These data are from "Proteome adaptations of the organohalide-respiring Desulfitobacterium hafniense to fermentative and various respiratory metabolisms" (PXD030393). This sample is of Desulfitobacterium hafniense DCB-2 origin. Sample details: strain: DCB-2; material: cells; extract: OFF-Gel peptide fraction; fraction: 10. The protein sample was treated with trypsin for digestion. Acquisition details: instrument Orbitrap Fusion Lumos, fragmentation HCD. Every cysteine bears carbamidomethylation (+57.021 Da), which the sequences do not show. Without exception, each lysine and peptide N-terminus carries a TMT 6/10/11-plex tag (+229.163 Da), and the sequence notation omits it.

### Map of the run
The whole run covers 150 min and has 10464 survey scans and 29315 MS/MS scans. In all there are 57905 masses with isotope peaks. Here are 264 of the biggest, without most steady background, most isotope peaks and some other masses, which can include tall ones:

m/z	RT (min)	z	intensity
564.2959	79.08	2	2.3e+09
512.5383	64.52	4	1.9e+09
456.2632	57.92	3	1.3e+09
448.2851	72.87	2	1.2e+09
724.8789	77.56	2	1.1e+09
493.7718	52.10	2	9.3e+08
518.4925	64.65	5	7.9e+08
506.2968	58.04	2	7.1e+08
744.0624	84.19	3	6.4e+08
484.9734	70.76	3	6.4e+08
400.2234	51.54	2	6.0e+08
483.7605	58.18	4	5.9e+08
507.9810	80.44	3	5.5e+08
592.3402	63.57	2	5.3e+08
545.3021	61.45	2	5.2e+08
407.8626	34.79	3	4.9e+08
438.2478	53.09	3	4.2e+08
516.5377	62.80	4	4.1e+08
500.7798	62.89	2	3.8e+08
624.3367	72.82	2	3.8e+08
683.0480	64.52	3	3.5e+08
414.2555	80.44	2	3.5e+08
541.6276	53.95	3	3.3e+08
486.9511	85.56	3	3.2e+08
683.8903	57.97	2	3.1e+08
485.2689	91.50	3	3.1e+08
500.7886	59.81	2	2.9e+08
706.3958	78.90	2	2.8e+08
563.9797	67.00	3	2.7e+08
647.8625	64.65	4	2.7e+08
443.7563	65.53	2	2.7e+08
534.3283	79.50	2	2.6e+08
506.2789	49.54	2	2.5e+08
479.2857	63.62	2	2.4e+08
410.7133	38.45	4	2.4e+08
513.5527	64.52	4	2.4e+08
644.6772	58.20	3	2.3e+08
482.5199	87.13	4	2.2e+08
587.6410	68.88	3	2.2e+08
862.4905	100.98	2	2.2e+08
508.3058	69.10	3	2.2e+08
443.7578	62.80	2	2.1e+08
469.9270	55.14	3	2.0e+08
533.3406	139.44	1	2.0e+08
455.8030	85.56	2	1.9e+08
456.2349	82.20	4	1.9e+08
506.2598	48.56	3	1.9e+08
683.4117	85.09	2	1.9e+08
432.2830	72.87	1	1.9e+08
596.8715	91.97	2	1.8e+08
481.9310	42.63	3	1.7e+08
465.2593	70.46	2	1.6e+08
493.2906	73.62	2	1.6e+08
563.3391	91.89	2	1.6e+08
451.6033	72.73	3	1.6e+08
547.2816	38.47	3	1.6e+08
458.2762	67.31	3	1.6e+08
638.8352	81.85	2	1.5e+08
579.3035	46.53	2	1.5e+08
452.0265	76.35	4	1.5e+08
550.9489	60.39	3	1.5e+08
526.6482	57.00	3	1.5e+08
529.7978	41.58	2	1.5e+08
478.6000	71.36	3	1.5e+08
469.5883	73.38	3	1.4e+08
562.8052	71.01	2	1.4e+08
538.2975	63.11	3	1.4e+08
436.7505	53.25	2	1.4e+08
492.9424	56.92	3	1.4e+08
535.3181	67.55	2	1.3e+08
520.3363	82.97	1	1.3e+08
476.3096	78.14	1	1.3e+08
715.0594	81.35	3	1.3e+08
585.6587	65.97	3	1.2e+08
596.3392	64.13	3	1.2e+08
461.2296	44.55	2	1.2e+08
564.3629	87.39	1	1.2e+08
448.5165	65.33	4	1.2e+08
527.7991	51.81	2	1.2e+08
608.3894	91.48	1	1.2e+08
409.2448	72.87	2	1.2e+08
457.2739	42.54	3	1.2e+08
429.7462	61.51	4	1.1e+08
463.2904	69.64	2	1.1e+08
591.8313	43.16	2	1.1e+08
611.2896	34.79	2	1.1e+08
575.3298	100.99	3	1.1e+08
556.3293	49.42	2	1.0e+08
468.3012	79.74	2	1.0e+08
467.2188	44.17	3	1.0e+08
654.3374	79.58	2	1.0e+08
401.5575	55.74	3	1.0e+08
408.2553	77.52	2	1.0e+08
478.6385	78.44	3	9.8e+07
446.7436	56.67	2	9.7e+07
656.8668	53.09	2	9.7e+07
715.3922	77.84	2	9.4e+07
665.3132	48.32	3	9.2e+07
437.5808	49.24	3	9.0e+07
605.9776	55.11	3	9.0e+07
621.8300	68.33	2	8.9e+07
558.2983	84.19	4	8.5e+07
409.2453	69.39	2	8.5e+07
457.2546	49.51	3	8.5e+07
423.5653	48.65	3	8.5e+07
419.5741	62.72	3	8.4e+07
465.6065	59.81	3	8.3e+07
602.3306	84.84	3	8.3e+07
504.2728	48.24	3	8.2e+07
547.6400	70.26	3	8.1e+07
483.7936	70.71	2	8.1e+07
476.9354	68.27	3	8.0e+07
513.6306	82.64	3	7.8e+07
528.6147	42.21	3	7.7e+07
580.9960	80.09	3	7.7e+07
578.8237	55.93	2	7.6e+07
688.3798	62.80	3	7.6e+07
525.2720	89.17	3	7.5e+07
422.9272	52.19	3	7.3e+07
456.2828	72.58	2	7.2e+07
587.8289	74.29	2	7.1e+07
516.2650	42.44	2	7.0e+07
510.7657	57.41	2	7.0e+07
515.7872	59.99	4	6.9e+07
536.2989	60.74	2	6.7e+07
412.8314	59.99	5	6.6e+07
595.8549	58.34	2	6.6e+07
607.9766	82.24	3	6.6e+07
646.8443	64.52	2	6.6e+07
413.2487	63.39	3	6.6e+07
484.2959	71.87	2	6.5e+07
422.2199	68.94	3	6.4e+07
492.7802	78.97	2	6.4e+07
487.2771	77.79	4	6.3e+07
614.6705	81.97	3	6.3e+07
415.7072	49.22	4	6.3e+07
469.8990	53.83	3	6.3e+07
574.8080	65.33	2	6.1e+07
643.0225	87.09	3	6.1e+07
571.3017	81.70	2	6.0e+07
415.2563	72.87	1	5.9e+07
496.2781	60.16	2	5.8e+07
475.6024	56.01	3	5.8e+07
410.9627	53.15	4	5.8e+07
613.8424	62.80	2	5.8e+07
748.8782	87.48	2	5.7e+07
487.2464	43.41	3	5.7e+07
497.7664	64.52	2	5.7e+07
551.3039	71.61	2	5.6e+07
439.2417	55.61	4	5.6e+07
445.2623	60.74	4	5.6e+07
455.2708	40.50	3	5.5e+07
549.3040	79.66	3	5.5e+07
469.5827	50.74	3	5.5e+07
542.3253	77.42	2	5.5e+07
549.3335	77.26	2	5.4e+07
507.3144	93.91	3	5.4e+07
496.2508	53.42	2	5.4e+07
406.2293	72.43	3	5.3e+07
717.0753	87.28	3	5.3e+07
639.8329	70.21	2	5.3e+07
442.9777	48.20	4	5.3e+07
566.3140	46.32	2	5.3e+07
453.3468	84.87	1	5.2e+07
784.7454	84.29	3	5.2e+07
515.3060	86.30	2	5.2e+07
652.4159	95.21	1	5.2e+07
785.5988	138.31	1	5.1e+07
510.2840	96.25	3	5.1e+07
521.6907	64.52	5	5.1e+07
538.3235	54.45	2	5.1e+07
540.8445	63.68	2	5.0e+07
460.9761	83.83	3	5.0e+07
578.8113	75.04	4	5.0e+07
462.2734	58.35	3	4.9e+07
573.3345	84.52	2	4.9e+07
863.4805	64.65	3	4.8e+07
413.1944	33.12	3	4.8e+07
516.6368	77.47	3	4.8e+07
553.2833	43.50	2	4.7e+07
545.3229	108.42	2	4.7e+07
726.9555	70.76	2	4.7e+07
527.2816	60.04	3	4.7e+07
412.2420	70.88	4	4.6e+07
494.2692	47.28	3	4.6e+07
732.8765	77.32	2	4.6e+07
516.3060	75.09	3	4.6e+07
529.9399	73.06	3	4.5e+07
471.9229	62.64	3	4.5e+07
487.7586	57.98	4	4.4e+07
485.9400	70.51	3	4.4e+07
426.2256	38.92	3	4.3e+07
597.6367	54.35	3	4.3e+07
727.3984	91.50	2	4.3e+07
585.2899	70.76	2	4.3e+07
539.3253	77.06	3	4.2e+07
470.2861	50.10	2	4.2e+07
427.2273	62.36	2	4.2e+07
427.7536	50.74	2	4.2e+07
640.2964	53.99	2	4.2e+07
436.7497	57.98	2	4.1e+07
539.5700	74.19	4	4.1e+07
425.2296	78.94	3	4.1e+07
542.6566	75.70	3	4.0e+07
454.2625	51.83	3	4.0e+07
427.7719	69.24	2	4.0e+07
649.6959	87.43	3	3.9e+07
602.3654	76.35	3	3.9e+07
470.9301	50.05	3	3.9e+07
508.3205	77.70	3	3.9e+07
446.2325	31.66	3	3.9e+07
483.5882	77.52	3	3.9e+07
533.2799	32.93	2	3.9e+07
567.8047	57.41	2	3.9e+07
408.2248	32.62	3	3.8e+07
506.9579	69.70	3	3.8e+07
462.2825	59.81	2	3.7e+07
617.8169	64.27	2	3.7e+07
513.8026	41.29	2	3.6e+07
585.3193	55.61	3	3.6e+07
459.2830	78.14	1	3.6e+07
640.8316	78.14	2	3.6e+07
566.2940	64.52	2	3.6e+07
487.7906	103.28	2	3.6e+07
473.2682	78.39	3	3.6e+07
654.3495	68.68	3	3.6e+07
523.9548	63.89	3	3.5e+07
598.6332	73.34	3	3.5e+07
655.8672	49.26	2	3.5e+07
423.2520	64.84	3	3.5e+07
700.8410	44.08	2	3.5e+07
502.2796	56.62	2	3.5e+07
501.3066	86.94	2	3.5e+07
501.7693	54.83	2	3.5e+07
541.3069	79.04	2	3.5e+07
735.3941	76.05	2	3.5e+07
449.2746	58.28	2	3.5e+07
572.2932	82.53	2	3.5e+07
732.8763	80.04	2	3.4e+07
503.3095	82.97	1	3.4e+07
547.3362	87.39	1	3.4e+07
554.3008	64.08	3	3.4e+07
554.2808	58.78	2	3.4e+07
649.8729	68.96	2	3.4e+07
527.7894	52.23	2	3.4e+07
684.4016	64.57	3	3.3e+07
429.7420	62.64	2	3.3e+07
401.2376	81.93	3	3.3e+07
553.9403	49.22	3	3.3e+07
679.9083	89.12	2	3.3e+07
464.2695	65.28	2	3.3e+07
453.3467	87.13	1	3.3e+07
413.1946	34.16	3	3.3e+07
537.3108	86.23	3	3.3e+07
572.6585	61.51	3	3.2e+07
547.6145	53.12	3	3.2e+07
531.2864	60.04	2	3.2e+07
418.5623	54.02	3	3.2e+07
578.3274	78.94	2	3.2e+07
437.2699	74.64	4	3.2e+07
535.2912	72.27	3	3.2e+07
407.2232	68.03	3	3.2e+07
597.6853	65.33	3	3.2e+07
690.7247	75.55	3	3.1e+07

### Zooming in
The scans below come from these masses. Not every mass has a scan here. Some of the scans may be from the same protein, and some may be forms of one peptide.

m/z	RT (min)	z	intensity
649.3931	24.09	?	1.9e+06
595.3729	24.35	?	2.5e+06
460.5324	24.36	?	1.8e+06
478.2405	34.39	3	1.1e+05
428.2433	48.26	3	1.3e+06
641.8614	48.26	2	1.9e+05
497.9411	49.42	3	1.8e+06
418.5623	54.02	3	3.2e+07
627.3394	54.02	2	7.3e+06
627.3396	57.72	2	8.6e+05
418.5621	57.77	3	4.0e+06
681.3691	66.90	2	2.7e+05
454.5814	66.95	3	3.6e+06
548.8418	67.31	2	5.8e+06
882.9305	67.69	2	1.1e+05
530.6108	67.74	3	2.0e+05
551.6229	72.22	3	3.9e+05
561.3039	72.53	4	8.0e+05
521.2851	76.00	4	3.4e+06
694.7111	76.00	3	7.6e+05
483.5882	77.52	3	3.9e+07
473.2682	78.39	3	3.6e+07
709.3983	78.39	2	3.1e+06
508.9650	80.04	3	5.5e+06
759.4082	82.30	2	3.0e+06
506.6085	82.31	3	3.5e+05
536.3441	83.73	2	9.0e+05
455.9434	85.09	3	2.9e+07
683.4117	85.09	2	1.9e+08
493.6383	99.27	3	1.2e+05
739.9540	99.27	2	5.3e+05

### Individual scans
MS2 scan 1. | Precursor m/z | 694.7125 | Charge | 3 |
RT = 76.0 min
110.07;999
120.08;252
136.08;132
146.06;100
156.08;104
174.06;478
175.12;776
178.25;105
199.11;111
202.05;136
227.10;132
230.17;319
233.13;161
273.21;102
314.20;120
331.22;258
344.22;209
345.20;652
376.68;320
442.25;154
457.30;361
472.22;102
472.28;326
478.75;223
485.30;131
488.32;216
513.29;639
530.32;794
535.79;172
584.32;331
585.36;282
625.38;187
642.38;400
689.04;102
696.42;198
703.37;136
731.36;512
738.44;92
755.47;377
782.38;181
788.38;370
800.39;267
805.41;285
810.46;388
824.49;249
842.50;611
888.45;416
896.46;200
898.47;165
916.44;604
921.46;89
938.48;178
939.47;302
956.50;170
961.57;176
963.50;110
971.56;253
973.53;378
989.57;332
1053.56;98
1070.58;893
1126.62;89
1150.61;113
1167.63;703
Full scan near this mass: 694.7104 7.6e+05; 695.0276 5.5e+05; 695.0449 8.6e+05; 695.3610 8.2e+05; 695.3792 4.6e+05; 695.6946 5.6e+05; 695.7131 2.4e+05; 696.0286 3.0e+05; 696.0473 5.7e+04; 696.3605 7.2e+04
Assignment: NQIGLSFHPELNGDRR
Probability correct: 99%
Protein: Pyridoxal 5'-phosphate synthase subunit PdxT (pdxT, B8FZR4)
Explained peaks: 110.07 [immonium H] | 120.08 [immonium F] | 175.12 [y_1] | 230.17 [cleaved tag] | 314.20 [y_2-NH3] | 331.22 [y_2] | 344.22 [b_1] | 472.28 [b_2] | 478.75 [y_8 2+] | 585.36 [b_3] | 642.38 [b_4] | 689.04 [parent-NH3 3+] | 738.44 [b_5-NH3] | 755.47 [b_5] | 824.49 [b_6-H2O] | 842.50 [b_6] | 938.48 [y_8-H2O] | 939.47 [y_8-NH3] | 956.50 [y_8] | 961.57 [a_7] | 971.56 [b_7-H2O] | 989.57 [b_7] | 1126.62 [b_8]

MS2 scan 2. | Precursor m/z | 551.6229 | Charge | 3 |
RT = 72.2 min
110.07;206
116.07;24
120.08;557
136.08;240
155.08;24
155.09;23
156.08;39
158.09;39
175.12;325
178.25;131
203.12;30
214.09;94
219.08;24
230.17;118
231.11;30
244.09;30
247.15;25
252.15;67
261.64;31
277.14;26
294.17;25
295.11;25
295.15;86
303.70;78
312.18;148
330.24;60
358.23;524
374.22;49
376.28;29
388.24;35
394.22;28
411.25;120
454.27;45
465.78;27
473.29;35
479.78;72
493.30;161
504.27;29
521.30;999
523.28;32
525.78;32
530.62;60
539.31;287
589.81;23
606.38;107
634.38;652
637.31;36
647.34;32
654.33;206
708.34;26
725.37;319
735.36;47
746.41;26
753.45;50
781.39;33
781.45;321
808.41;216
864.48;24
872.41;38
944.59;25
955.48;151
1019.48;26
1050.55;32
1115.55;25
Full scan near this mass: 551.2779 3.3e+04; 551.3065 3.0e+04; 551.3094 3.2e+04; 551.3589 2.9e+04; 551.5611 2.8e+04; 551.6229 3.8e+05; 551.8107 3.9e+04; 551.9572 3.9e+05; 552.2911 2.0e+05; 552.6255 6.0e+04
Assignment: QYIFM(ox)ADQVHR
Probability correct: 99%
Protein: Polyprenyl synthetase (Dhaf_3364, B8G2N2)
Explained peaks: 110.07 [immonium H] | 120.08 [immonium F] | 136.08 [immonium Y] | 158.09 [y_1-NH3] | 175.12 [y_1] | 219.08 [int. M(ox)A] | 230.17 [cleaved tag] | 244.09 [int. DQ] | 261.64 [y_4-NH3 2+] | 294.17 [y_2-H2O] | 295.11 [int. FM(ox)] | 295.15 [y_2-NH3] | 312.18 [y_2] | 330.24 [a_1] | 358.23 [b_1] | 394.22 [y_3-NH3] | 411.25 [y_3] | 493.30 [a_2] | 504.27 [b_2-NH3] | 521.30 [b_2] | 539.31 [y_4] | 606.38 [a_3] | 634.38 [b_3] | 637.31 [y_5-NH3] | 654.33 [y_5] | 708.34 [y_6-NH3] | 725.37 [y_6] | 753.45 [a_4] | 781.45 [b_4] | 808.41 [y_7-CH4SO] | 864.48 [b_5-CH4SO] | 872.41 [y_7] | 955.48 [y_8-CH4SO] | 1019.48 [y_8] | 1050.55 [b_7-CH4SO]

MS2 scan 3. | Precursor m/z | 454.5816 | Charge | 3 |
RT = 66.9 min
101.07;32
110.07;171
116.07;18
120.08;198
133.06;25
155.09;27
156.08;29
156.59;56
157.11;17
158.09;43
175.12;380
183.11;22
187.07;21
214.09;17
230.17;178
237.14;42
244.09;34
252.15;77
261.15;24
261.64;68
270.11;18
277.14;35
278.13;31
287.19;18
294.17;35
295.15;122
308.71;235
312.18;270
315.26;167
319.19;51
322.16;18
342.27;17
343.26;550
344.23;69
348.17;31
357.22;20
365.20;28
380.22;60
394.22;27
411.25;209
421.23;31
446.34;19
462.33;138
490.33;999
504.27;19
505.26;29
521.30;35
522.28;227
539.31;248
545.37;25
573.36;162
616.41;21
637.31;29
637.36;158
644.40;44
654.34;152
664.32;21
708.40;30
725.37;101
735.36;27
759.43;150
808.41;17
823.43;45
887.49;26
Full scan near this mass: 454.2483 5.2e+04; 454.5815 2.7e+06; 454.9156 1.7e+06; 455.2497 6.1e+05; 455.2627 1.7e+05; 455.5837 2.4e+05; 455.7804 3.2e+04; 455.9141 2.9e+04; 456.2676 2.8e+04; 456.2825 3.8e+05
Compared with scan 2, the neutral mass is about 291.12 Da lighter. The peaks in common include scan 2's y_1, y_2, y_3, y_4, y_5 and y_6. Moved by the same mass: that scan's b_3 to 343.26 (b_1 here), b_4 to 490.33 (b_2 here).
Assignment: IFM(ox)ADQVHR
Probability correct: 99%
Protein: Polyprenyl synthetase (Dhaf_3364, B8G2N2)
Explained peaks: 101.07 [immonium Q] | 110.07 [immonium H] | 120.08 [immonium F] | 156.59 [y_2 2+] | 157.11 [y_1-H2O] | 158.09 [y_1-NH3] | 175.12 [y_1] | 187.07 [int. AD] | 230.17 [cleaved tag] | 237.14 [int. VH] | 244.09 [int. DQ] | 261.64 [y_4-NH3 2+] | 294.17 [y_2-H2O] | 295.15 [y_2-NH3] | 312.18 [y_2] | 315.26 [a_1] | 343.26 [b_1] | 365.20 [int. QVH] | 394.22 [y_3-NH3] | 411.25 [y_3] | 462.33 [a_2] | 490.33 [b_2] | 521.30 [y_4-H2O] | 522.28 [y_4-NH3] | 539.31 [y_4] | 573.36 [b_3-CH4SO] | 637.31 [y_5-NH3] | 637.36 [b_3] | 644.40 [b_4-CH4SO] | 654.34 [y_5] | 708.40 [b_4] | 725.37 [y_6] | 759.43 [b_5-CH4SO] | 808.41 [y_7-CH4SO] | 823.43 [b_5] | 887.49 [b_6-CH4SO]

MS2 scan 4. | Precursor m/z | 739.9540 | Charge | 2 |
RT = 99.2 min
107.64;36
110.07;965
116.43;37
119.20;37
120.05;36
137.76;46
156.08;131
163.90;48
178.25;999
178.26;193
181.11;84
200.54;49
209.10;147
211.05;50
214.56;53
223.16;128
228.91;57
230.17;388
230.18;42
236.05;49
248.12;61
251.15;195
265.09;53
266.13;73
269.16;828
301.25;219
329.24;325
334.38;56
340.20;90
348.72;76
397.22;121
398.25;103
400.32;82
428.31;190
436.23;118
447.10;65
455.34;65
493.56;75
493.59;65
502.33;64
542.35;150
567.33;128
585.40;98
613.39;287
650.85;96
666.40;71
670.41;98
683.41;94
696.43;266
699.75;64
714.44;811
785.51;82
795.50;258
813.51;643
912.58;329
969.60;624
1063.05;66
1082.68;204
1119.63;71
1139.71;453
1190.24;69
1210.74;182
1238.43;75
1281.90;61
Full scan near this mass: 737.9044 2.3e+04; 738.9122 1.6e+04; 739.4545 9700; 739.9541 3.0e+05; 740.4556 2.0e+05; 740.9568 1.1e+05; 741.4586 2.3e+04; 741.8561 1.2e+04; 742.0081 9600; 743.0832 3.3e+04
Assignment: VVGGATVVGLGAHL
Probability correct: 99%
Protein: Hydrogenase (NiFe) small subunit HydA (Dhaf_2743, B8FWF7)
Explained peaks: 110.07 [immonium H] | 181.11 [int. AH-CO] | 209.10 [int. AH] | 230.17 [cleaved tag] | 251.15 [y_2-H2O] | 266.13 [int. GAH] | 269.16 [y_2] | 301.25 [a_1] | 329.24 [b_1] | 340.20 [y_3] | 397.22 [y_4] | 400.32 [a_2] | 428.31 [b_2] | 542.35 [b_4] | 567.33 [y_6] | 585.40 [a_5] | 613.39 [b_5] | 666.40 [y_7] | 696.43 [b_6-H2O] | 714.44 [b_6] | 785.51 [a_7] | 795.50 [b_7-H2O] | 813.51 [b_7] | 912.58 [b_8] | 969.60 [b_9] | 1082.68 [b_10] | 1139.71 [b_11] | 1210.74 [b_12]

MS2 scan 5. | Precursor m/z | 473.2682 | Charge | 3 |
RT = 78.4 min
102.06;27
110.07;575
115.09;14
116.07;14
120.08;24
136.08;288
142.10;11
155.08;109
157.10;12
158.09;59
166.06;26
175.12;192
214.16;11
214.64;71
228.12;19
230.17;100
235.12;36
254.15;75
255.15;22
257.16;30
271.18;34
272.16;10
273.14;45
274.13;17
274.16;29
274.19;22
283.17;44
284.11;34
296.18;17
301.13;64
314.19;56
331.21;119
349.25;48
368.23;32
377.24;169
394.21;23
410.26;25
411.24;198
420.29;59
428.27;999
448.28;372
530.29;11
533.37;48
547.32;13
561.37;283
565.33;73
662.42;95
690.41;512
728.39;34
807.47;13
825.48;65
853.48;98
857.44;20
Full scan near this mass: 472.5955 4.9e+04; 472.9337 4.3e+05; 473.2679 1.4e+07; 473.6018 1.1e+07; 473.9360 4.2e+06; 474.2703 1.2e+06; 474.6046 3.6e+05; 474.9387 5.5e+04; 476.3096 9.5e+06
Assignment: FALEYHPGVR
Probability correct: 99%
Protein: Radical SAM domain protein (Dhaf_3141, B8G0A3)
Explained peaks: 102.06 [immonium E] | 110.07 [immonium H] | 120.08 [immonium F] | 136.08 [immonium Y] | 155.08 [int. PG] | 157.10 [int. GV] | 158.09 [y_1-NH3] | 175.12 [y_1] | 214.64 [y_4 2+] | 230.17 [cleaved tag] | 235.12 [int. HP] | 254.15 [int. PGV] | 257.16 [y_2-NH3] | 273.14 [int. YH-CO] | 274.19 [y_2] | 283.17 [y_5 2+] | 301.13 [int. YH] | 314.19 [y_3-NH3] | 331.21 [y_3] | 349.25 [a_1] | 377.24 [b_1] | 410.26 [y_4-H2O] | 411.24 [y_4-NH3] | 420.29 [a_2] | 428.27 [y_4] | 448.28 [b_2] | 533.37 [a_3] | 561.37 [b_3] | 565.33 [y_5] | 662.42 [a_4] | 690.41 [b_4] | 728.39 [y_6] | 825.48 [a_5] | 853.48 [b_5] | 857.44 [y_7]

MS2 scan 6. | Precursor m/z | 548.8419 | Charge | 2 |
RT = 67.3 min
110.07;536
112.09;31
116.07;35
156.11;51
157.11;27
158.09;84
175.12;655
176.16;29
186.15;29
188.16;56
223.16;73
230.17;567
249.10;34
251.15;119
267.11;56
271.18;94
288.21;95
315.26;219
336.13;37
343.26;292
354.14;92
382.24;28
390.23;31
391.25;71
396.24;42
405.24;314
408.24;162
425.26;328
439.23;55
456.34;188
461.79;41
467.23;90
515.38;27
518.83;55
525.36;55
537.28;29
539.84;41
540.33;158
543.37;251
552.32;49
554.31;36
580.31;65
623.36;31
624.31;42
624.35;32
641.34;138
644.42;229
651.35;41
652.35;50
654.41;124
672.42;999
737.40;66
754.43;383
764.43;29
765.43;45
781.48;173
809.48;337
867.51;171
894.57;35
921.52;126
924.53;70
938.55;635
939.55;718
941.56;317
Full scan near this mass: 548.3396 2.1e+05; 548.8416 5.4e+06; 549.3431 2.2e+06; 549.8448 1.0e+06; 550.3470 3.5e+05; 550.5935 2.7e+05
Assignment: ILSEHLR
Probability correct: 99%
Protein: DNA-directed RNA polymerase subunit alpha (rpoA, B8G1Z4)
Explained peaks: 110.07 [immonium H] | 112.09 [immonium R-NH3] | 157.11 [y_1-H2O] | 158.09 [y_1-NH3] | 175.12 [y_1] | 223.16 [int. HL-CO] | 230.17 [cleaved tag] | 249.10 [int. EH-H2O] | 251.15 [int. HL] | 267.11 [int. EH] | 271.18 [y_2-NH3] | 288.21 [y_2] | 315.26 [a_1] | 336.13 [int. SEH-H2O] | 343.26 [b_1] | 354.14 [int. SEH] | 396.24 [b_5-H2O 2+] | 405.24 [b_5 2+] | 408.24 [y_3-NH3] | 425.26 [y_3] | 456.34 [b_2] | 461.79 [b_6 2+] | 467.23 [int. LSEH] | 515.38 [a_3] | 525.36 [b_3-H2O] | 537.28 [y_4-NH3] | 539.84 [parent-H2O 2+] | 540.33 [parent-NH3 2+] | 543.37 [b_3] | 554.31 [y_4] | 624.31 [y_5-NH3] | 641.34 [y_5] | 644.42 [a_4] | 654.41 [b_4-H2O] | 672.42 [b_4] | 737.40 [y_6-NH3] | 754.43 [y_6] | 781.48 [a_5] | 809.48 [b_5]

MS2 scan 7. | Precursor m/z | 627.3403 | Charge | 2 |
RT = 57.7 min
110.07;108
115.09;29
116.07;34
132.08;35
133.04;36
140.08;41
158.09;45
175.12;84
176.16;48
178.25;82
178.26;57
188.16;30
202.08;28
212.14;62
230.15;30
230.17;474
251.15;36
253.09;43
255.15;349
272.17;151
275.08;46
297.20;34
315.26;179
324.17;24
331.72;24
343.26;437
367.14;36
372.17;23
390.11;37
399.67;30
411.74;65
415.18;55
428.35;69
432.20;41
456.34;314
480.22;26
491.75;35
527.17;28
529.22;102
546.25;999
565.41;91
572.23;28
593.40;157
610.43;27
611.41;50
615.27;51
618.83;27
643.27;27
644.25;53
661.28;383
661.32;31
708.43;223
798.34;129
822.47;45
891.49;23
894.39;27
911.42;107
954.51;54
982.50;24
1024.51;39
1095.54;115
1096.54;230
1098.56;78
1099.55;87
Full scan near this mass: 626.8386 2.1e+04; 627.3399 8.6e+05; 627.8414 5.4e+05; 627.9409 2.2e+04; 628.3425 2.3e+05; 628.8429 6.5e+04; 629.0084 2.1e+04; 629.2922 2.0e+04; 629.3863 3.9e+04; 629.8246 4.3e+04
Assignment: LLHDNCPR
Probability correct: 99%
Protein: Hydrogenase (NiFe) small subunit HydA (Dhaf_2743, B8FWF7)
Explained peaks: 110.07 [immonium H] | 133.04 [immonium C(cam)] | 158.09 [y_1-NH3] | 175.12 [y_1] | 230.17 [cleaved tag] | 251.15 [int. LH] | 253.09 [int. HD] | 255.15 [y_2-NH3] | 272.17 [y_2] | 275.08 [int. NC] | 315.26 [a_1] | 343.26 [b_1] | 367.14 [int. HDN] | 390.11 [int. DNC] | 399.67 [y_6 2+] | 411.74 [b_5 2+] | 415.18 [y_3-NH3] | 428.35 [a_2] | 432.20 [y_3] | 456.34 [b_2] | 480.22 [int. LHDN] | 491.75 [b_6 2+] | 527.17 [int. HDNC] | 529.22 [y_4-NH3] | 546.25 [y_4] | 565.41 [a_3] | 593.40 [b_3] | 618.83 [parent-NH3 2+] | 643.27 [y_5-H2O] | 644.25 [y_5-NH3] | 661.28 [y_5] | 708.43 [b_4] | 798.34 [y_6] | 822.47 [b_5] | 894.39 [y_7-NH3] | 911.42 [y_7] | 954.51 [a_6] | 982.50 [b_6]

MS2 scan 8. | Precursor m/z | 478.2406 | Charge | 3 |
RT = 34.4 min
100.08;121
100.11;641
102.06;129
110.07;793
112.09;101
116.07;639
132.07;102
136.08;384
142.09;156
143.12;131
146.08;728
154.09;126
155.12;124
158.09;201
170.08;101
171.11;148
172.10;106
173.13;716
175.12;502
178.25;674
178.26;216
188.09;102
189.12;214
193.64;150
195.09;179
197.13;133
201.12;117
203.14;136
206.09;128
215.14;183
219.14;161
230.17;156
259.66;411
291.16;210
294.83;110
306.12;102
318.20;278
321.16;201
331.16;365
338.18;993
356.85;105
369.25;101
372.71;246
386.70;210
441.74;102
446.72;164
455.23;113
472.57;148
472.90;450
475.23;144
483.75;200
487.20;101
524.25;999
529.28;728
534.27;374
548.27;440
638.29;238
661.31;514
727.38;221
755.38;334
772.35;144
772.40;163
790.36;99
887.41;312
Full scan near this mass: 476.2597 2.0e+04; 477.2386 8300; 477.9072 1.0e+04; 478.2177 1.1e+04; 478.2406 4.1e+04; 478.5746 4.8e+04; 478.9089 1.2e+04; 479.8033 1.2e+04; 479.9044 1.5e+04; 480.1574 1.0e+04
Assignment: RCPEHGEYR
Probability correct: 99%
Protein: Radical SAM domain protein (Dhaf_3141, B8G0A3)
Explained peaks: 102.06 [immonium E] | 110.07 [immonium H] | 112.09 [immonium R-NH3] | 136.08 [immonium Y] | 158.09 [y_1-NH3] | 175.12 [y_1] | 193.64 [b_1 2+] | 195.09 [int. HG] | 230.17 [cleaved tag] | 321.16 [y_2-NH3] | 331.16 [y_5 2+] | 338.18 [y_2] | 386.70 [b_4 2+] | 446.72 [b_5-NH3 2+] | 455.23 [b_5 2+] | 472.57 [parent-NH3 3+] | 475.23 [b_6-NH3 2+] | 483.75 [b_6 2+] | 487.20 [int. HGEY] | 524.25 [y_4] | 529.28 [b_2-NH3] | 548.27 [b_7 2+] | 661.31 [y_5] | 755.38 [b_4-NH3] | 772.35 [y_6-H2O] | 772.40 [b_4] | 790.36 [y_6] | 887.41 [y_7]

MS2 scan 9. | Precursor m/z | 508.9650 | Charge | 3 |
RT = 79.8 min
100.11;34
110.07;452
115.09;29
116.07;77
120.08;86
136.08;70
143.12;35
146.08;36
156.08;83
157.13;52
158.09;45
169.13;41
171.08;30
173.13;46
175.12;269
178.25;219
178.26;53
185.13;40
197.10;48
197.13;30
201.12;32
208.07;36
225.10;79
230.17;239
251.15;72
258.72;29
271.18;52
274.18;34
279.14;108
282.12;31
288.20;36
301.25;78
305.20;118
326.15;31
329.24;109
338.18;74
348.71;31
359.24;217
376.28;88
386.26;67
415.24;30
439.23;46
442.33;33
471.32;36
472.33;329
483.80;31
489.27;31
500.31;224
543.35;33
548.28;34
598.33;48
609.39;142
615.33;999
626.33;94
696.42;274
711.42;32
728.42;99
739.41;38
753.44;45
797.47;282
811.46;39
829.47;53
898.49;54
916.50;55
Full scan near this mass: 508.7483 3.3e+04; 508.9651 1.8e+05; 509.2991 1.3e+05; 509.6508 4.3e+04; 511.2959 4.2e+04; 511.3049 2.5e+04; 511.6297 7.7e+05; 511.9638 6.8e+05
Assignment: VGNDITSHLAIR
Probability correct: 99%
Protein: Extracellular solute-binding protein family 5 (Dhaf_0035, B8FXZ9)
Explained peaks: 110.07 [immonium H] | 157.13 [int. LA-CO] | 158.09 [y_1-NH3] | 175.12 [y_1] | 185.13 [int. LA] | 197.10 [int. SH-CO] | 225.10 [int. SH] | 230.17 [cleaved tag] | 251.15 [int. HL] | 271.18 [y_2-NH3] | 288.20 [y_2] | 301.25 [a_1] | 305.20 [y_5 2+] | 326.15 [int. TSH] | 329.24 [b_1] | 338.18 [int. SHL] | 348.71 [y_6 2+] | 359.24 [y_3] | 386.26 [b_2] | 439.23 [int. ITSH] | 472.33 [y_4] | 500.31 [b_3] | 609.39 [y_5] | 615.33 [b_4] | 696.42 [y_6] | 728.42 [b_5] | 797.47 [y_7] | 811.46 [b_6-H2O] | 829.47 [b_6] | 898.49 [b_7-H2O] | 916.50 [b_7]

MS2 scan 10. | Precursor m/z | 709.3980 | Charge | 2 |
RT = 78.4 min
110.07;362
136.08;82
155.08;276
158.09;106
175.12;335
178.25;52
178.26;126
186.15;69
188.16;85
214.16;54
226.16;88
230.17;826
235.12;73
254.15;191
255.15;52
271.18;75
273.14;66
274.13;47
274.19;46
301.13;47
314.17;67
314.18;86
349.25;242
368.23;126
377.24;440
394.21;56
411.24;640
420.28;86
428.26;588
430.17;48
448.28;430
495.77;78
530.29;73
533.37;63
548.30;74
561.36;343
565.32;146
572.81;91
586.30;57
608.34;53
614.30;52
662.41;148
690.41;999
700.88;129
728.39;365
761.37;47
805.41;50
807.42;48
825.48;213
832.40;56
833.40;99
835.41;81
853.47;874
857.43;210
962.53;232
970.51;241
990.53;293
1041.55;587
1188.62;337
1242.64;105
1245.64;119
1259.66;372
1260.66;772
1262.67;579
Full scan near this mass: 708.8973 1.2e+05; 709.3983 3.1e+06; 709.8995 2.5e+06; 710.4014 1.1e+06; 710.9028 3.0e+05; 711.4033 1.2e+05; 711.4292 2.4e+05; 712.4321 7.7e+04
The same neutral mass as scan 5, in a different charge state and at about the same time. The peaks in common include scan 5's b_4, b_5, y_1, y_2, y_4, y_5, y_6 and y_7.
Assignment: FALEYHPGVR
Probability correct: 99%
Protein: Radical SAM domain protein (Dhaf_3141, B8G0A3)
Explained peaks: 110.07 [immonium H] | 136.08 [immonium Y] | 155.08 [int. PG] | 158.09 [y_1-NH3] | 175.12 [y_1] | 230.17 [cleaved tag] | 235.12 [int. HP] | 254.15 [int. PGV] | 273.14 [int. YH-CO] | 274.19 [y_2] | 301.13 [int. YH] | 314.17 [int. ALE] | 314.18 [y_3-NH3] | 349.25 [a_1] | 377.24 [b_1] | 411.24 [y_4-NH3] | 420.28 [a_2] | 428.26 [y_4] | 430.17 [int. EYH] | 448.28 [b_2] | 495.77 [b_6 2+] | 533.37 [a_3] | 548.30 [y_5-NH3] | 561.36 [b_3] | 565.32 [y_5] | 572.81 [b_8 2+] | 662.41 [a_4] | 690.41 [b_4] | 700.88 [parent-NH3 2+] | 728.39 [y_6] | 825.48 [a_5] | 853.47 [b_5] | 857.43 [y_7] | 962.53 [a_6] | 970.51 [y_8] | 990.53 [b_6] | 1041.55 [y_9]

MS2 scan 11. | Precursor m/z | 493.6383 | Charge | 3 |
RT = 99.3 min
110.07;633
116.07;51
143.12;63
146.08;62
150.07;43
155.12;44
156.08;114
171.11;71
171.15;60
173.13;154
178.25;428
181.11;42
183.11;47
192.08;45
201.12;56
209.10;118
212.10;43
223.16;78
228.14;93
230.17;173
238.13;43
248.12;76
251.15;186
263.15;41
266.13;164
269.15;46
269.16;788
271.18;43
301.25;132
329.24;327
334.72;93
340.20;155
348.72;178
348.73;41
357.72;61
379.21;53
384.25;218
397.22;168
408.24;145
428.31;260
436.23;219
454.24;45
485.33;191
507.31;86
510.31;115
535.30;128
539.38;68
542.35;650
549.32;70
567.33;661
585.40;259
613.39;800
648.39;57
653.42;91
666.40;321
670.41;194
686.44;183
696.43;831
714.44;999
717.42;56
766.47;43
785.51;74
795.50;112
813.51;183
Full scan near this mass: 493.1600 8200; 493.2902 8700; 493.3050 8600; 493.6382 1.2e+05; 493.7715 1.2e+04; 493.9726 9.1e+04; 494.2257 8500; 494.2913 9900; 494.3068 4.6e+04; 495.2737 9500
Same neutral mass as scan 4, at another charge and at about the same time. Shared peaks include that scan's b_5, b_6, b_7, y_2, y_3, y_4, y_6 and y_7.
Assignment: VVGGATVVGLGAHL
Probability correct: 99%
Protein: Hydrogenase (NiFe) small subunit HydA (Dhaf_2743, B8FWF7)
Explained peaks: 110.07 [immonium H] | 143.12 [int. GL-CO] | 171.11 [int. GL] | 173.13 [int. TV-CO] | 181.11 [int. AH-CO] | 183.11 [int. TV-H2O] | 201.12 [int. TV] | 209.10 [int. AH] | 228.14 [int. GLG] | 230.17 [cleaved tag] | 251.15 [y_2-H2O] | 266.13 [int. GAH] | 269.16 [y_2] | 301.25 [a_1] | 329.24 [b_1] | 340.20 [y_3] | 379.21 [y_4-H2O] | 397.22 [y_4] | 428.31 [b_2] | 485.33 [b_3] | 510.31 [y_5] | 542.35 [b_4] | 567.33 [y_6] | 585.40 [a_5] | 613.39 [b_5] | 666.40 [y_7] | 686.44 [a_6] | 696.43 [b_6-H2O] | 714.44 [b_6] | 785.51 [a_7] | 795.50 [b_7-H2O] | 813.51 [b_7]

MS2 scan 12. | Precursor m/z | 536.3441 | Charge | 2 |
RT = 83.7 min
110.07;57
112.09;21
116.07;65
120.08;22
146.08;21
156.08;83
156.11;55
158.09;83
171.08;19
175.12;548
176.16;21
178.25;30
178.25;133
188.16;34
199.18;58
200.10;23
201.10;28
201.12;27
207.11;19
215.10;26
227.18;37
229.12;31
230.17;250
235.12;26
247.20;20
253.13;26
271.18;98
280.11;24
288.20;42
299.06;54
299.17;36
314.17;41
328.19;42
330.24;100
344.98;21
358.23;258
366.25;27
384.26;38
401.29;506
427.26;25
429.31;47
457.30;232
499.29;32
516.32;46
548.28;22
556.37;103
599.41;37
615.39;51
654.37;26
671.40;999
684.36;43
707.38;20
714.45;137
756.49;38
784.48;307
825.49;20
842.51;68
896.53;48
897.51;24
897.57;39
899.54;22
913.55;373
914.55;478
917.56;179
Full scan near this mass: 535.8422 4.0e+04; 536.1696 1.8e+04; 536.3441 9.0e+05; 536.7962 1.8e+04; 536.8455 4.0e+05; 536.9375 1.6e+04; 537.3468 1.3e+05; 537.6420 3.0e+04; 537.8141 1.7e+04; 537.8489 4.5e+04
Assignment: QVVDLIR
Probability correct: 99%
Protein: Large ribosomal subunit protein uL22 (rplV, B8G1X1)
Explained peaks: 112.09 [immonium R-NH3] | 158.09 [y_1-NH3] | 175.12 [y_1] | 199.18 [int. LI-CO] | 201.12 [int. DL-CO] | 215.10 [int. VD] | 227.18 [int. LI] | 229.12 [int. DL] | 230.17 [cleaved tag] | 271.18 [y_2-NH3] | 288.20 [y_2] | 314.17 [int. VVD] | 328.19 [int. VDL] | 330.24 [a_1] | 358.23 [b_1] | 384.26 [y_3-NH3] | 401.29 [y_3] | 427.26 [int. VVDL] | 429.31 [a_2] | 457.30 [b_2] | 499.29 [y_4-NH3] | 516.32 [y_4] | 556.37 [b_3] | 615.39 [y_5] | 654.37 [b_4-NH3] | 671.40 [b_4] | 714.45 [y_6] | 756.49 [a_5] | 784.48 [b_5] | 897.57 [b_6]

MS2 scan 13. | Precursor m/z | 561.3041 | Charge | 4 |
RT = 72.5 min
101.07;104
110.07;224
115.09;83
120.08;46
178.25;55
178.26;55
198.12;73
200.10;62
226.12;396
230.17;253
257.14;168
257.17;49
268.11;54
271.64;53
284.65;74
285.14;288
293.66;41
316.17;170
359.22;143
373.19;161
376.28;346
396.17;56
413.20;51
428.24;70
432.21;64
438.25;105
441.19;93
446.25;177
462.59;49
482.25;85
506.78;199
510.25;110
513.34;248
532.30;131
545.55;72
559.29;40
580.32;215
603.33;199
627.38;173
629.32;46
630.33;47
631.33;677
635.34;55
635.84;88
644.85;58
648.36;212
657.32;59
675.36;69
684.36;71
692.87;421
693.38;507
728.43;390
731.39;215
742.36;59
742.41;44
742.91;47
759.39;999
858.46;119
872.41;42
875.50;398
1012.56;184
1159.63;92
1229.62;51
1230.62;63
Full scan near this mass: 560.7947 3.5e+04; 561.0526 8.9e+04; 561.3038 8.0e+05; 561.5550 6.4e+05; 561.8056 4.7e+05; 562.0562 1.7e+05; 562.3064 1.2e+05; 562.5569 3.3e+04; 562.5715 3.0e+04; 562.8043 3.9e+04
Assignment: ESNAQVPQFHFTNHK
Probability correct: 99%
Protein: DUF3231 family protein (Dhaf_1434, B8FNW3)
Explained peaks: 101.07 [immonium Q] | 110.07 [immonium H] | 120.08 [immonium F] | 198.12 [int. PQ-CO] | 200.10 [int. AQ] | 226.12 [int. PQ] | 230.17 [cleaved tag] | 257.14 [int. FH-CO] | 257.17 [y_2 2+] | 285.14 [int. FH] | 359.22 [b_1] | 373.19 [int. PQF] | 376.28 [y_1] | 413.20 [int. QFH] | 428.24 [b_2-H2O] | 432.21 [int. FHF] | 438.25 [y_5 2+] | 446.25 [b_2] | 506.78 [y_6 2+] | 510.25 [int. PQFH] | 513.34 [y_2] | 532.30 [a_3] | 580.32 [y_7 2+] | 603.33 [a_4] | 627.38 [y_3] | 631.33 [b_4] | 635.34 [y_8-H2O 2+] | 635.84 [y_8-NH3 2+] | 657.32 [int. PQFHF] | 684.36 [y_9-NH3 2+] | 692.87 [y_9 2+] | 693.38 [y_9 2+ isotope] | 728.43 [y_4] | 731.39 [a_5] | 742.36 [b_5-NH3] | 742.41 [y_10 2+] | 742.91 [y_10 2+ isotope] | 759.39 [b_5] | 858.46 [b_6] | 875.50 [y_5] | 1012.56 [y_6] | 1159.63 [y_7]

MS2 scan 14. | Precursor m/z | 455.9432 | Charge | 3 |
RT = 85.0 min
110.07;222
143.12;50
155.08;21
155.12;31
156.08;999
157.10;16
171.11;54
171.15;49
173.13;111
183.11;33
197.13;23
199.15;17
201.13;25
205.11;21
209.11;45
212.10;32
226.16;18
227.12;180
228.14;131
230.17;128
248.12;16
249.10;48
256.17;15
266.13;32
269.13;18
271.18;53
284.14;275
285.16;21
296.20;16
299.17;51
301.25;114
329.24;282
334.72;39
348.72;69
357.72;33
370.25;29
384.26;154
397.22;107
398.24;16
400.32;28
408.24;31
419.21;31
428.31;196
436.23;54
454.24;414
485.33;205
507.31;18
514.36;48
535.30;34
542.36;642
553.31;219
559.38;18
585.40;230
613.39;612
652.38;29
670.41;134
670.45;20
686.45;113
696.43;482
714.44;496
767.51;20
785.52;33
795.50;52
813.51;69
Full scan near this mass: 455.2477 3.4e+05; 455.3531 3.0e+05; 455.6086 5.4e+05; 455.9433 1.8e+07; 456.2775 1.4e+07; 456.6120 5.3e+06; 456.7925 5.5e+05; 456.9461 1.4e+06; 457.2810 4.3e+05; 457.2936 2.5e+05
Against scan 11, this peptide measures about 113.09 Da lighter. Recurring here: that scan's b_1, b_2, b_3, b_4, b_5, b_6 and b_7. Shifted by that mass: scan 11's y_2 to 156.08 (y_1 here), y_3 to 227.12 (y_2 here), y_4 to 284.14 (y_3 here), y_5 to 397.22 (y_4 here), y_6 to 454.24 (y_5 here).
Assignment: VVGGATVVGLGAH
Probability correct: 99%
Protein: Hydrogenase (NiFe) small subunit HydA (Dhaf_2743, B8FWF7)
Explained peaks: 110.07 [immonium H] | 143.12 [int. GL-CO] | 156.08 [y_1] | 157.10 [int. VG] | 171.11 [int. GL] | 171.15 [int. VV-CO] | 173.13 [int. TV-CO] | 183.11 [int. TV-H2O] | 199.15 [int. VV] | 201.13 [int. TV] | 209.11 [y_2-H2O] | 227.12 [y_2] | 228.14 [int. GLG] | 230.17 [cleaved tag] | 256.17 [int. VVG] | 266.13 [y_3-H2O] | 284.14 [y_3] | 285.16 [int. VGGA] | 299.17 [int. GLGA] | 301.25 [a_1] | 329.24 [b_1] | 397.22 [y_4] | 400.32 [a_2] | 428.31 [b_2] | 454.24 [y_5] | 485.33 [b_3] | 514.36 [a_4] | 542.36 [b_4] | 553.31 [y_6] | 585.40 [a_5] | 613.39 [b_5] | 652.38 [y_7] | 686.45 [a_6] | 696.43 [b_6-H2O] | 714.44 [b_6] | 785.52 [a_7] | 795.50 [b_7-H2O] | 813.51 [b_7]

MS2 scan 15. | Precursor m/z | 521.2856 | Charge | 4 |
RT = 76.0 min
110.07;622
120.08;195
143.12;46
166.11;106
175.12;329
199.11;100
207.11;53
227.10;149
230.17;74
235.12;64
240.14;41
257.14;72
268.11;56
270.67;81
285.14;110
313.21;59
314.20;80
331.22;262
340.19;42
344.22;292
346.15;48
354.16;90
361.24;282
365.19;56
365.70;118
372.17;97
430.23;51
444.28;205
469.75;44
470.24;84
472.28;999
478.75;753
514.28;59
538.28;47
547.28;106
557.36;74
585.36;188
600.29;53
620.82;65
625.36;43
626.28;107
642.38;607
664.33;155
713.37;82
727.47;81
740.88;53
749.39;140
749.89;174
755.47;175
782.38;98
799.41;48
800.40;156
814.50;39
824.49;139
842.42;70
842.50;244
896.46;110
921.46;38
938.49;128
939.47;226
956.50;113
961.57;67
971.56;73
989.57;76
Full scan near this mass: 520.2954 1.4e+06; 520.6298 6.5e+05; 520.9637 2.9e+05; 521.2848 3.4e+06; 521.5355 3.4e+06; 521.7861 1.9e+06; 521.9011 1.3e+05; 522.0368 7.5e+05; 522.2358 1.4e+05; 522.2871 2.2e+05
The same neutral mass as scan 1, in a different charge state and at about the same time. The peaks in common include that scan's b_4, b_5, b_6, b_7, y_1, y_2, y_8 and y_8 2+.
Assignment: NQIGLSFHPELNGDRR
Probability correct: 99%
Protein: Pyridoxal 5'-phosphate synthase subunit PdxT (pdxT, B8FZR4)
Explained peaks: 110.07 [immonium H] | 120.08 [immonium F] | 166.11 [y_2 2+] | 175.12 [y_1] | 199.11 [int. PE-CO] | 227.10 [int. PE] | 230.17 [cleaved tag] | 235.12 [int. HP] | 257.14 [int. FH-CO] | 285.14 [int. FH] | 313.21 [y_2-H2O] | 314.20 [y_2-NH3] | 331.22 [y_2] | 340.19 [int. PEL] | 344.22 [b_1] | 354.16 [int. SFH-H2O] | 365.19 [y_9 3+] | 365.70 [y_6 2+] | 372.17 [int. SFH] | 430.23 [y_7 2+] | 444.28 [a_2] | 469.75 [y_8-H2O 2+] | 470.24 [y_8-NH3 2+] | 472.28 [b_2] | 478.75 [y_8 2+] | 538.28 [y_9-H2O 2+] | 547.28 [y_9 2+] | 557.36 [a_3] | 585.36 [b_3] | 600.29 [y_5-NH3] | 620.82 [y_10 2+] | 625.36 [b_4-NH3] | 626.28 [int. PELNGD] | 642.38 [b_4] | 664.33 [y_11 2+] | 713.37 [y_6-NH3] | 727.47 [a_5] | 740.88 [y_13-NH3 2+] | 749.39 [y_13 2+] | 749.89 [y_13 2+ isotope] | 755.47 [b_5] | 814.50 [a_6] | 824.49 [b_6-H2O] | 842.42 [y_7-NH3] | 842.50 [b_6] | 938.49 [y_8-H2O] | 939.47 [y_8-NH3] | 956.50 [y_8] | 961.57 [a_7] | 971.56 [b_7-H2O] | 989.57 [b_7]

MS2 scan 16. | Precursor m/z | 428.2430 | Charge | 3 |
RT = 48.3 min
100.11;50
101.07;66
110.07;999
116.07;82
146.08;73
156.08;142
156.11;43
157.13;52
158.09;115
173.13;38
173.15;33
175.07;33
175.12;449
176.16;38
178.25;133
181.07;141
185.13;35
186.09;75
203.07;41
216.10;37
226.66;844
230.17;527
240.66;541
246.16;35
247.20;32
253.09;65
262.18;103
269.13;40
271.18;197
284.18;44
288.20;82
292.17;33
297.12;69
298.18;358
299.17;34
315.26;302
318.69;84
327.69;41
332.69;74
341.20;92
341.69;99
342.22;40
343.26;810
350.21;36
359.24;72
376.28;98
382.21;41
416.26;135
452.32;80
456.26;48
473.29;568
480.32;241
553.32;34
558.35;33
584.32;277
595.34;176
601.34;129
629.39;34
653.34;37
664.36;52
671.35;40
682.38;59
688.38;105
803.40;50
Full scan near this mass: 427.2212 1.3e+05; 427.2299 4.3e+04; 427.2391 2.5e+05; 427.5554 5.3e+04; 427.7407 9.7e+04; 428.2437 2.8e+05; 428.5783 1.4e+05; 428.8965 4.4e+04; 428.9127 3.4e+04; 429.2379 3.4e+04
Assignment: LHDSQGGAIR
Probability correct: 99%
Protein: Sigma54 specific transcriptional regulator, Fis family (Dhaf_4608, B8FXK8)
Explained peaks: 101.07 [immonium Q] | 110.07 [immonium H] | 157.13 [int. AI-CO] | 158.09 [y_1-NH3] | 175.07 [int. DS-CO] | 175.12 [y_1] | 185.13 [int. AI] | 186.09 [int. QG] | 203.07 [int. DS] | 216.10 [int. SQ] | 230.17 [cleaved tag] | 240.66 [b_2 2+] | 253.09 [int. HD] | 271.18 [y_2-NH3] | 288.20 [y_2] | 298.18 [b_3 2+] | 299.17 [int. GGAI] | 315.26 [a_1] | 332.69 [b_4-H2O 2+] | 341.69 [b_4 2+] | 342.22 [y_3-NH3] | 343.26 [b_1] | 359.24 [y_3] | 416.26 [y_4] | 452.32 [a_2] | 456.26 [y_5-NH3] | 473.29 [y_5] | 480.32 [b_2] | 584.32 [y_6-NH3] | 595.34 [b_3] | 601.34 [y_6] | 664.36 [b_4-H2O] | 671.35 [y_7-NH3] | 682.38 [b_4] | 688.38 [y_7] | 803.40 [y_8]

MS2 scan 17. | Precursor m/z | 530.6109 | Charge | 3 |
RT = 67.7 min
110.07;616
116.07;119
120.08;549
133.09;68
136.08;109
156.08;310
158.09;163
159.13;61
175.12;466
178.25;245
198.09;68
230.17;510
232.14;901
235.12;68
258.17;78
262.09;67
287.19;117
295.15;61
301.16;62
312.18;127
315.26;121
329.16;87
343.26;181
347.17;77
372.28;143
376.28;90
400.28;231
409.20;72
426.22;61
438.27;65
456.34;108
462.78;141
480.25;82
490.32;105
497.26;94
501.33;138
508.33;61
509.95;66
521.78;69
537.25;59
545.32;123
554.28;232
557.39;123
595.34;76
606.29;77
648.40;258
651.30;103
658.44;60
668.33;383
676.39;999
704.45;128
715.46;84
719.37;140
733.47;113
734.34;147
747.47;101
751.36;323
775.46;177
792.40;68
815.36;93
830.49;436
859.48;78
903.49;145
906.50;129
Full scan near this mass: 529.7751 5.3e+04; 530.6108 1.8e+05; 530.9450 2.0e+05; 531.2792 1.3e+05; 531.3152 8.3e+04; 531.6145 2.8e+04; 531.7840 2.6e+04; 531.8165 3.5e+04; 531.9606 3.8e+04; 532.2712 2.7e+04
Assignment: GIEFVM(ox)NGANHR
Probability correct: 99%
Protein: Chloramphenicol O-acetyltransferase (Dhaf_2233, B8FSQ5)
Explained peaks: 110.07 [immonium H] | 120.08 [immonium F] | 158.09 [y_1-NH3] | 175.12 [y_1] | 230.17 [cleaved tag] | 262.09 [int. M(ox)N] | 287.19 [b_1] | 295.15 [y_2-NH3] | 312.18 [y_2] | 372.28 [a_2] | 400.28 [b_2] | 409.20 [y_3-NH3] | 426.22 [y_3] | 497.26 [y_4] | 501.33 [a_3] | 537.25 [y_5-NH3] | 554.28 [y_5] | 648.40 [a_4] | 651.30 [y_6-NH3] | 668.33 [y_6] | 676.39 [b_4] | 747.47 [a_5] | 751.36 [y_7-CH4SO] | 775.46 [b_5] | 815.36 [y_7]

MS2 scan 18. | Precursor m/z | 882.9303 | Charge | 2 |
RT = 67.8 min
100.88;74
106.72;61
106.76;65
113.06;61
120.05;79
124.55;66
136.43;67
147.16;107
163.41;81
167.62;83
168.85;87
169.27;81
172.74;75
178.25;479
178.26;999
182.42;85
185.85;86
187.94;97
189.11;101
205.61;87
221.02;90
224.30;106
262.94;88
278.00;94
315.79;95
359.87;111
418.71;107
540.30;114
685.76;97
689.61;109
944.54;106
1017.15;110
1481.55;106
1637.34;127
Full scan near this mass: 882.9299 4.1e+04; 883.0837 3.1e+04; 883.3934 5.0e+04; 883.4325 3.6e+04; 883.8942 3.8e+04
Assignment: no reliable match

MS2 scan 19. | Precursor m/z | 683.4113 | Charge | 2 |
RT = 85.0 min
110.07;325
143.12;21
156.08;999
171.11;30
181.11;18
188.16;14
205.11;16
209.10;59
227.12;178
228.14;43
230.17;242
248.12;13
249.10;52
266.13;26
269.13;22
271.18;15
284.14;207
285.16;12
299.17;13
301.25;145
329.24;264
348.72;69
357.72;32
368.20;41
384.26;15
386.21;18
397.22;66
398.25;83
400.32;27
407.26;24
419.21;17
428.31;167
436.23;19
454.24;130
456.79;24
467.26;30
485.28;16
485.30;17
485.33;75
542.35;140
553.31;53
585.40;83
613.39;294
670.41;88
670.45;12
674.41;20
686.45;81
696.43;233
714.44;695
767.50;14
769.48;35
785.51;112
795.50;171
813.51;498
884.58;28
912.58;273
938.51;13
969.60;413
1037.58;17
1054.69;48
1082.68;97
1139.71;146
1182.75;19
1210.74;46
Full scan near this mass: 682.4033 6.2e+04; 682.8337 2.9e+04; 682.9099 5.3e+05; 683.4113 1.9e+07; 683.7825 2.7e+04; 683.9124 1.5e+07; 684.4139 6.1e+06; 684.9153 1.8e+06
Same neutral mass as scan 14, at another charge and at about the same time. Shared peaks include scan 14's b_6, b_7, y_1, y_2, y_3, y_4, y_5 and y_6.
Assignment: VVGGATVVGLGAH
Probability correct: 99%
Protein: Hydrogenase (NiFe) small subunit HydA (Dhaf_2743, B8FWF7)
Explained peaks: 110.07 [immonium H] | 143.12 [int. GL-CO] | 156.08 [y_1] | 171.11 [int. GL] | 209.10 [y_2-H2O] | 227.12 [y_2] | 228.14 [int. GLG] | 230.17 [cleaved tag] | 266.13 [y_3-H2O] | 284.14 [y_3] | 285.16 [int. VGGA] | 299.17 [int. GLGA] | 301.25 [a_1] | 329.24 [b_1] | 397.22 [y_4] | 400.32 [a_2] | 428.31 [b_2] | 454.24 [y_5] | 485.33 [b_3] | 542.35 [b_4] | 553.31 [y_6] | 585.40 [a_5] | 613.39 [b_5] | 674.41 [parent-H2O 2+] | 686.45 [a_6] | 696.43 [b_6-H2O] | 714.44 [b_6] | 785.51 [a_7] | 795.50 [b_7-H2O] | 813.51 [b_7] | 884.58 [a_8] | 912.58 [b_8] | 938.51 [y_11] | 969.60 [b_9] | 1037.58 [y_12] | 1054.69 [a_10] | 1082.68 [b_10] | 1139.71 [b_11] | 1182.75 [a_12] | 1210.74 [b_12]

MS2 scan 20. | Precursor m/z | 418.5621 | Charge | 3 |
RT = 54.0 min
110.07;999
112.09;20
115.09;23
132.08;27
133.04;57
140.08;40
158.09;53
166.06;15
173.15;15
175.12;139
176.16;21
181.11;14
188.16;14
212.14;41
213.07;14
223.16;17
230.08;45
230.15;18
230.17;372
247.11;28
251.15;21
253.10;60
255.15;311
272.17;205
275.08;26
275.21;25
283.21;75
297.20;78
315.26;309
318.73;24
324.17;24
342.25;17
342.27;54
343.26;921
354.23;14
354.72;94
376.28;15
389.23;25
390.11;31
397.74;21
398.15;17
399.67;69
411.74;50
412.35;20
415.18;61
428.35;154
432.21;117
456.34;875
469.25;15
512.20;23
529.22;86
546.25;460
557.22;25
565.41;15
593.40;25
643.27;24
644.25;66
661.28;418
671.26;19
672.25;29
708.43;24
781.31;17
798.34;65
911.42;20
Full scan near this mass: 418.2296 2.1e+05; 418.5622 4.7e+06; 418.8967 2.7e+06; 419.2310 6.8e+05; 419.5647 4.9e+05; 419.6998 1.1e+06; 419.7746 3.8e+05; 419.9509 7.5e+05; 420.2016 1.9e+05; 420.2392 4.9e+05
Same neutral mass as scan 7, in a different charge state, but 4 min earlier. The peaks in common include that scan's y_1, y_2, y_3, y_4, y_5, y_6, y_6 2+ and y_7.
Assignment: LLHDNCPR
Probability correct: 99%
Protein: Hydrogenase (NiFe) small subunit HydA (Dhaf_2743, B8FWF7)
Explained peaks: 110.07 [immonium H] | 112.09 [immonium R-NH3] | 133.04 [immonium C(cam)] | 158.09 [y_1-NH3] | 175.12 [y_1] | 223.16 [int. LH-CO] | 230.08 [int. DN] | 230.17 [cleaved tag] | 251.15 [int. LH] | 253.10 [int. HD] | 255.15 [y_2-NH3] | 272.17 [y_2] | 275.08 [int. NC] | 297.20 [b_3 2+] | 315.26 [a_1] | 343.26 [b_1] | 354.72 [b_4 2+] | 390.11 [int. DNC] | 399.67 [y_6 2+] | 411.74 [b_5 2+] | 415.18 [y_3-NH3] | 428.35 [a_2] | 432.21 [y_3] | 456.34 [b_2] | 529.22 [y_4-NH3] | 546.25 [y_4] | 565.41 [a_3] | 593.40 [b_3] | 643.27 [y_5-H2O] | 644.25 [y_5-NH3] | 661.28 [y_5] | 708.43 [b_4] | 781.31 [y_6-NH3] | 798.34 [y_6] | 911.42 [y_7]

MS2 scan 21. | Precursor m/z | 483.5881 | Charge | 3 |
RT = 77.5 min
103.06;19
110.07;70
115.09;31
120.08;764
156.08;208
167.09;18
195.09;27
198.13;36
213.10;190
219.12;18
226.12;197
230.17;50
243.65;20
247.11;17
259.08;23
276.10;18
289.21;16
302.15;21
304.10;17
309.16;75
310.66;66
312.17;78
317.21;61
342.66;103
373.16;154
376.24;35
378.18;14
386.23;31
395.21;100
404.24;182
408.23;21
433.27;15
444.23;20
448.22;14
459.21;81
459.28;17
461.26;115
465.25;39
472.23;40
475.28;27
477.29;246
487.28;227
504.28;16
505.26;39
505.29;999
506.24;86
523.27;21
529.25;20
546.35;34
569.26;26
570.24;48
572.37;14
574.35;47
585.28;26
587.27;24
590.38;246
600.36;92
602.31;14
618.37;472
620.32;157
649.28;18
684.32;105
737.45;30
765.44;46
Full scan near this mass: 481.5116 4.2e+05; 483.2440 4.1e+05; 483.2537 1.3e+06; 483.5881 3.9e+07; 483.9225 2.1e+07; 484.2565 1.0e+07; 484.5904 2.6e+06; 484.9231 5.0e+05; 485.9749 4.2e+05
Assignment: no peptide assigned

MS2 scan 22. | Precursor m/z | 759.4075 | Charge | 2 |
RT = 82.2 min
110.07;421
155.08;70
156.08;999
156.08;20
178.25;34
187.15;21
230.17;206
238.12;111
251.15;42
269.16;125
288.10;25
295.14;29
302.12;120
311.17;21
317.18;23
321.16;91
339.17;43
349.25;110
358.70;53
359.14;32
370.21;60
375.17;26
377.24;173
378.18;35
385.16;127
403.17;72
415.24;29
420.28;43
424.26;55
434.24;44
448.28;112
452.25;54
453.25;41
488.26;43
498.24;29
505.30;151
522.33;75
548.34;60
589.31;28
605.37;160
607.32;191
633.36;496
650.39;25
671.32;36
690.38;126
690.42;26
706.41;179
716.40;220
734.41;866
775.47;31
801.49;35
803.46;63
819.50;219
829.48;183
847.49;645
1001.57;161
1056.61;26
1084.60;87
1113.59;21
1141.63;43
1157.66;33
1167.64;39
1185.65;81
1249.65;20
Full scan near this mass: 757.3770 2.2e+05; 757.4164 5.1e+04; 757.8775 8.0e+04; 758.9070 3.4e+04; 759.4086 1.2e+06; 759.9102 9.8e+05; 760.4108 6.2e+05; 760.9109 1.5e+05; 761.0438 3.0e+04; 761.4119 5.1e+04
Assignment: FAGQTLPGM(ox)TLH
Probability correct: 85%
Also possible: FAGQTLP(ox)GMTLH (10%)
Same sequence; the site is what is uncertain.
Protein: Extracellular solute-binding protein family 5 (Dhaf_0035, B8FXZ9)
Explained peaks (best match): 110.07 [immonium H] | 155.08 [int. PG] | 156.08 [y_1] | 230.17 [cleaved tag] | 251.15 [y_2-H2O] | 269.16 [y_2] | 302.12 [int. PGM(ox)] | 349.25 [a_1] | 370.21 [y_3] | 377.24 [b_1] | 403.17 [int. PGM(ox)T] | 420.28 [a_2] | 448.28 [b_2] | 453.25 [y_4-CH4SO] | 505.30 [b_3] | 605.37 [a_4] | 607.32 [y_6-CH4SO] | 633.36 [b_4] | 671.32 [y_6] | 706.41 [a_5] | 716.40 [b_5-H2O] | 734.41 [b_5] | 819.50 [a_6] | 829.48 [b_6-H2O] | 847.49 [b_6] | 1001.57 [b_8] | 1084.60 [b_9-CH4SO] | 1185.65 [b_10-CH4SO] | 1249.65 [b_10]

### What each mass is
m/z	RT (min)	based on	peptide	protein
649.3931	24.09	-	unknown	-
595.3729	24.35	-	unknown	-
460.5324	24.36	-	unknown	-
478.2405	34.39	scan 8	RCPEHGEYR	Radical SAM domain protein (B8G0A3)
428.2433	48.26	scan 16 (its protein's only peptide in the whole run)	LHDSQGGAIR	Sigma54 specific transcriptional regulator, Fis family (B8FXK8) (rests on one peptide)
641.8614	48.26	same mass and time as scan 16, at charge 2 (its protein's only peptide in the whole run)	LHDSQGGAIR	Sigma54 specific transcriptional regulator, Fis family (B8FXK8) (rests on one peptide)
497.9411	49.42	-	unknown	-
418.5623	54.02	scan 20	LLHDNCPR	Hydrogenase (NiFe) small subunit HydA (B8FWF7)
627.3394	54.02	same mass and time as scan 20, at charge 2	LLHDNCPR	Hydrogenase (NiFe) small subunit HydA (B8FWF7)
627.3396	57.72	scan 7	LLHDNCPR	Hydrogenase (NiFe) small subunit HydA (B8FWF7)
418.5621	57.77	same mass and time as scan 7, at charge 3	LLHDNCPR	Hydrogenase (NiFe) small subunit HydA (B8FWF7)
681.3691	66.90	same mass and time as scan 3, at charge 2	IFM(ox)ADQVHR	Polyprenyl synthetase (B8G2N2)
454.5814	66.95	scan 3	IFM(ox)ADQVHR	Polyprenyl synthetase (B8G2N2)
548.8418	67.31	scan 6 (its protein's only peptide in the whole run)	ILSEHLR	rpoA (rests on one peptide)
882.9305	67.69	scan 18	unknown	-
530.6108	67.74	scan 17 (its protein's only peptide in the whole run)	GIEFVM(ox)NGANHR	Chloramphenicol O-acetyltransferase (B8FSQ5) (rests on one peptide)
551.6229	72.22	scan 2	QYIFM(ox)ADQVHR	Polyprenyl synthetase (B8G2N2)
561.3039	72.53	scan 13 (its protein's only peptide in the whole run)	ESNAQVPQFHFTNHK	DUF3231 family protein (B8FNW3) (rests on one peptide)
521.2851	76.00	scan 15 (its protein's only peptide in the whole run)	NQIGLSFHPELNGDRR	pdxT (rests on one peptide)
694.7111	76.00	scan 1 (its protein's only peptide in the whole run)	NQIGLSFHPELNGDRR	pdxT (rests on one peptide)
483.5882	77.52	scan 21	unknown	-
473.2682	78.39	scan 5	FALEYHPGVR	Radical SAM domain protein (B8G0A3)
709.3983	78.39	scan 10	FALEYHPGVR	Radical SAM domain protein (B8G0A3)
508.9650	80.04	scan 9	VGNDITSHLAIR	Extracellular solute-binding protein family 5 (B8FXZ9)
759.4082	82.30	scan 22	FAGQTLPGM(ox)TLH (site uncertain)	Extracellular solute-binding protein family 5 (B8FXZ9)
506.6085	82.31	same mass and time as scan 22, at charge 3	FAGQTLPGM(ox)TLH (site uncertain)	Extracellular solute-binding protein family 5 (B8FXZ9)
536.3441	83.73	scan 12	QVVDLIR	rplV
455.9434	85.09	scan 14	VVGGATVVGLGAH	Hydrogenase (NiFe) small subunit HydA (B8FWF7)
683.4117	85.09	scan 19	VVGGATVVGLGAH	Hydrogenase (NiFe) small subunit HydA (B8FWF7)
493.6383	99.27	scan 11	VVGGATVVGLGAHL	Hydrogenase (NiFe) small subunit HydA (B8FWF7)
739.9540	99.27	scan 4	VVGGATVVGLGAHL	Hydrogenase (NiFe) small subunit HydA (B8FWF7)

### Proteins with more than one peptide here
- Scans 2 and 3: 2 peptides of Polyprenyl synthetase (Dhaf_3364, B8G2N2). These scans cover residues 72-82 of its 251 residues.
- Scans 4, 7, 11, 14, 19 and 20: 3 peptides of Hydrogenase (NiFe) small subunit HydA (Dhaf_2743, B8FWF7). These scans cover residues 228-235 and 329-342 of its 362 residues.
- Scans 5, 8 and 10: 2 peptides of Radical SAM domain protein (Dhaf_3141, B8G0A3). These scans cover residues 36-44 and 255-264 of its 441 residues.
- Scans 9 and 22: 2 peptides of Extracellular solute-binding protein family 5 (Dhaf_0035, B8FXZ9). These scans cover residues 253-264 and 294-305 of its 546 residues.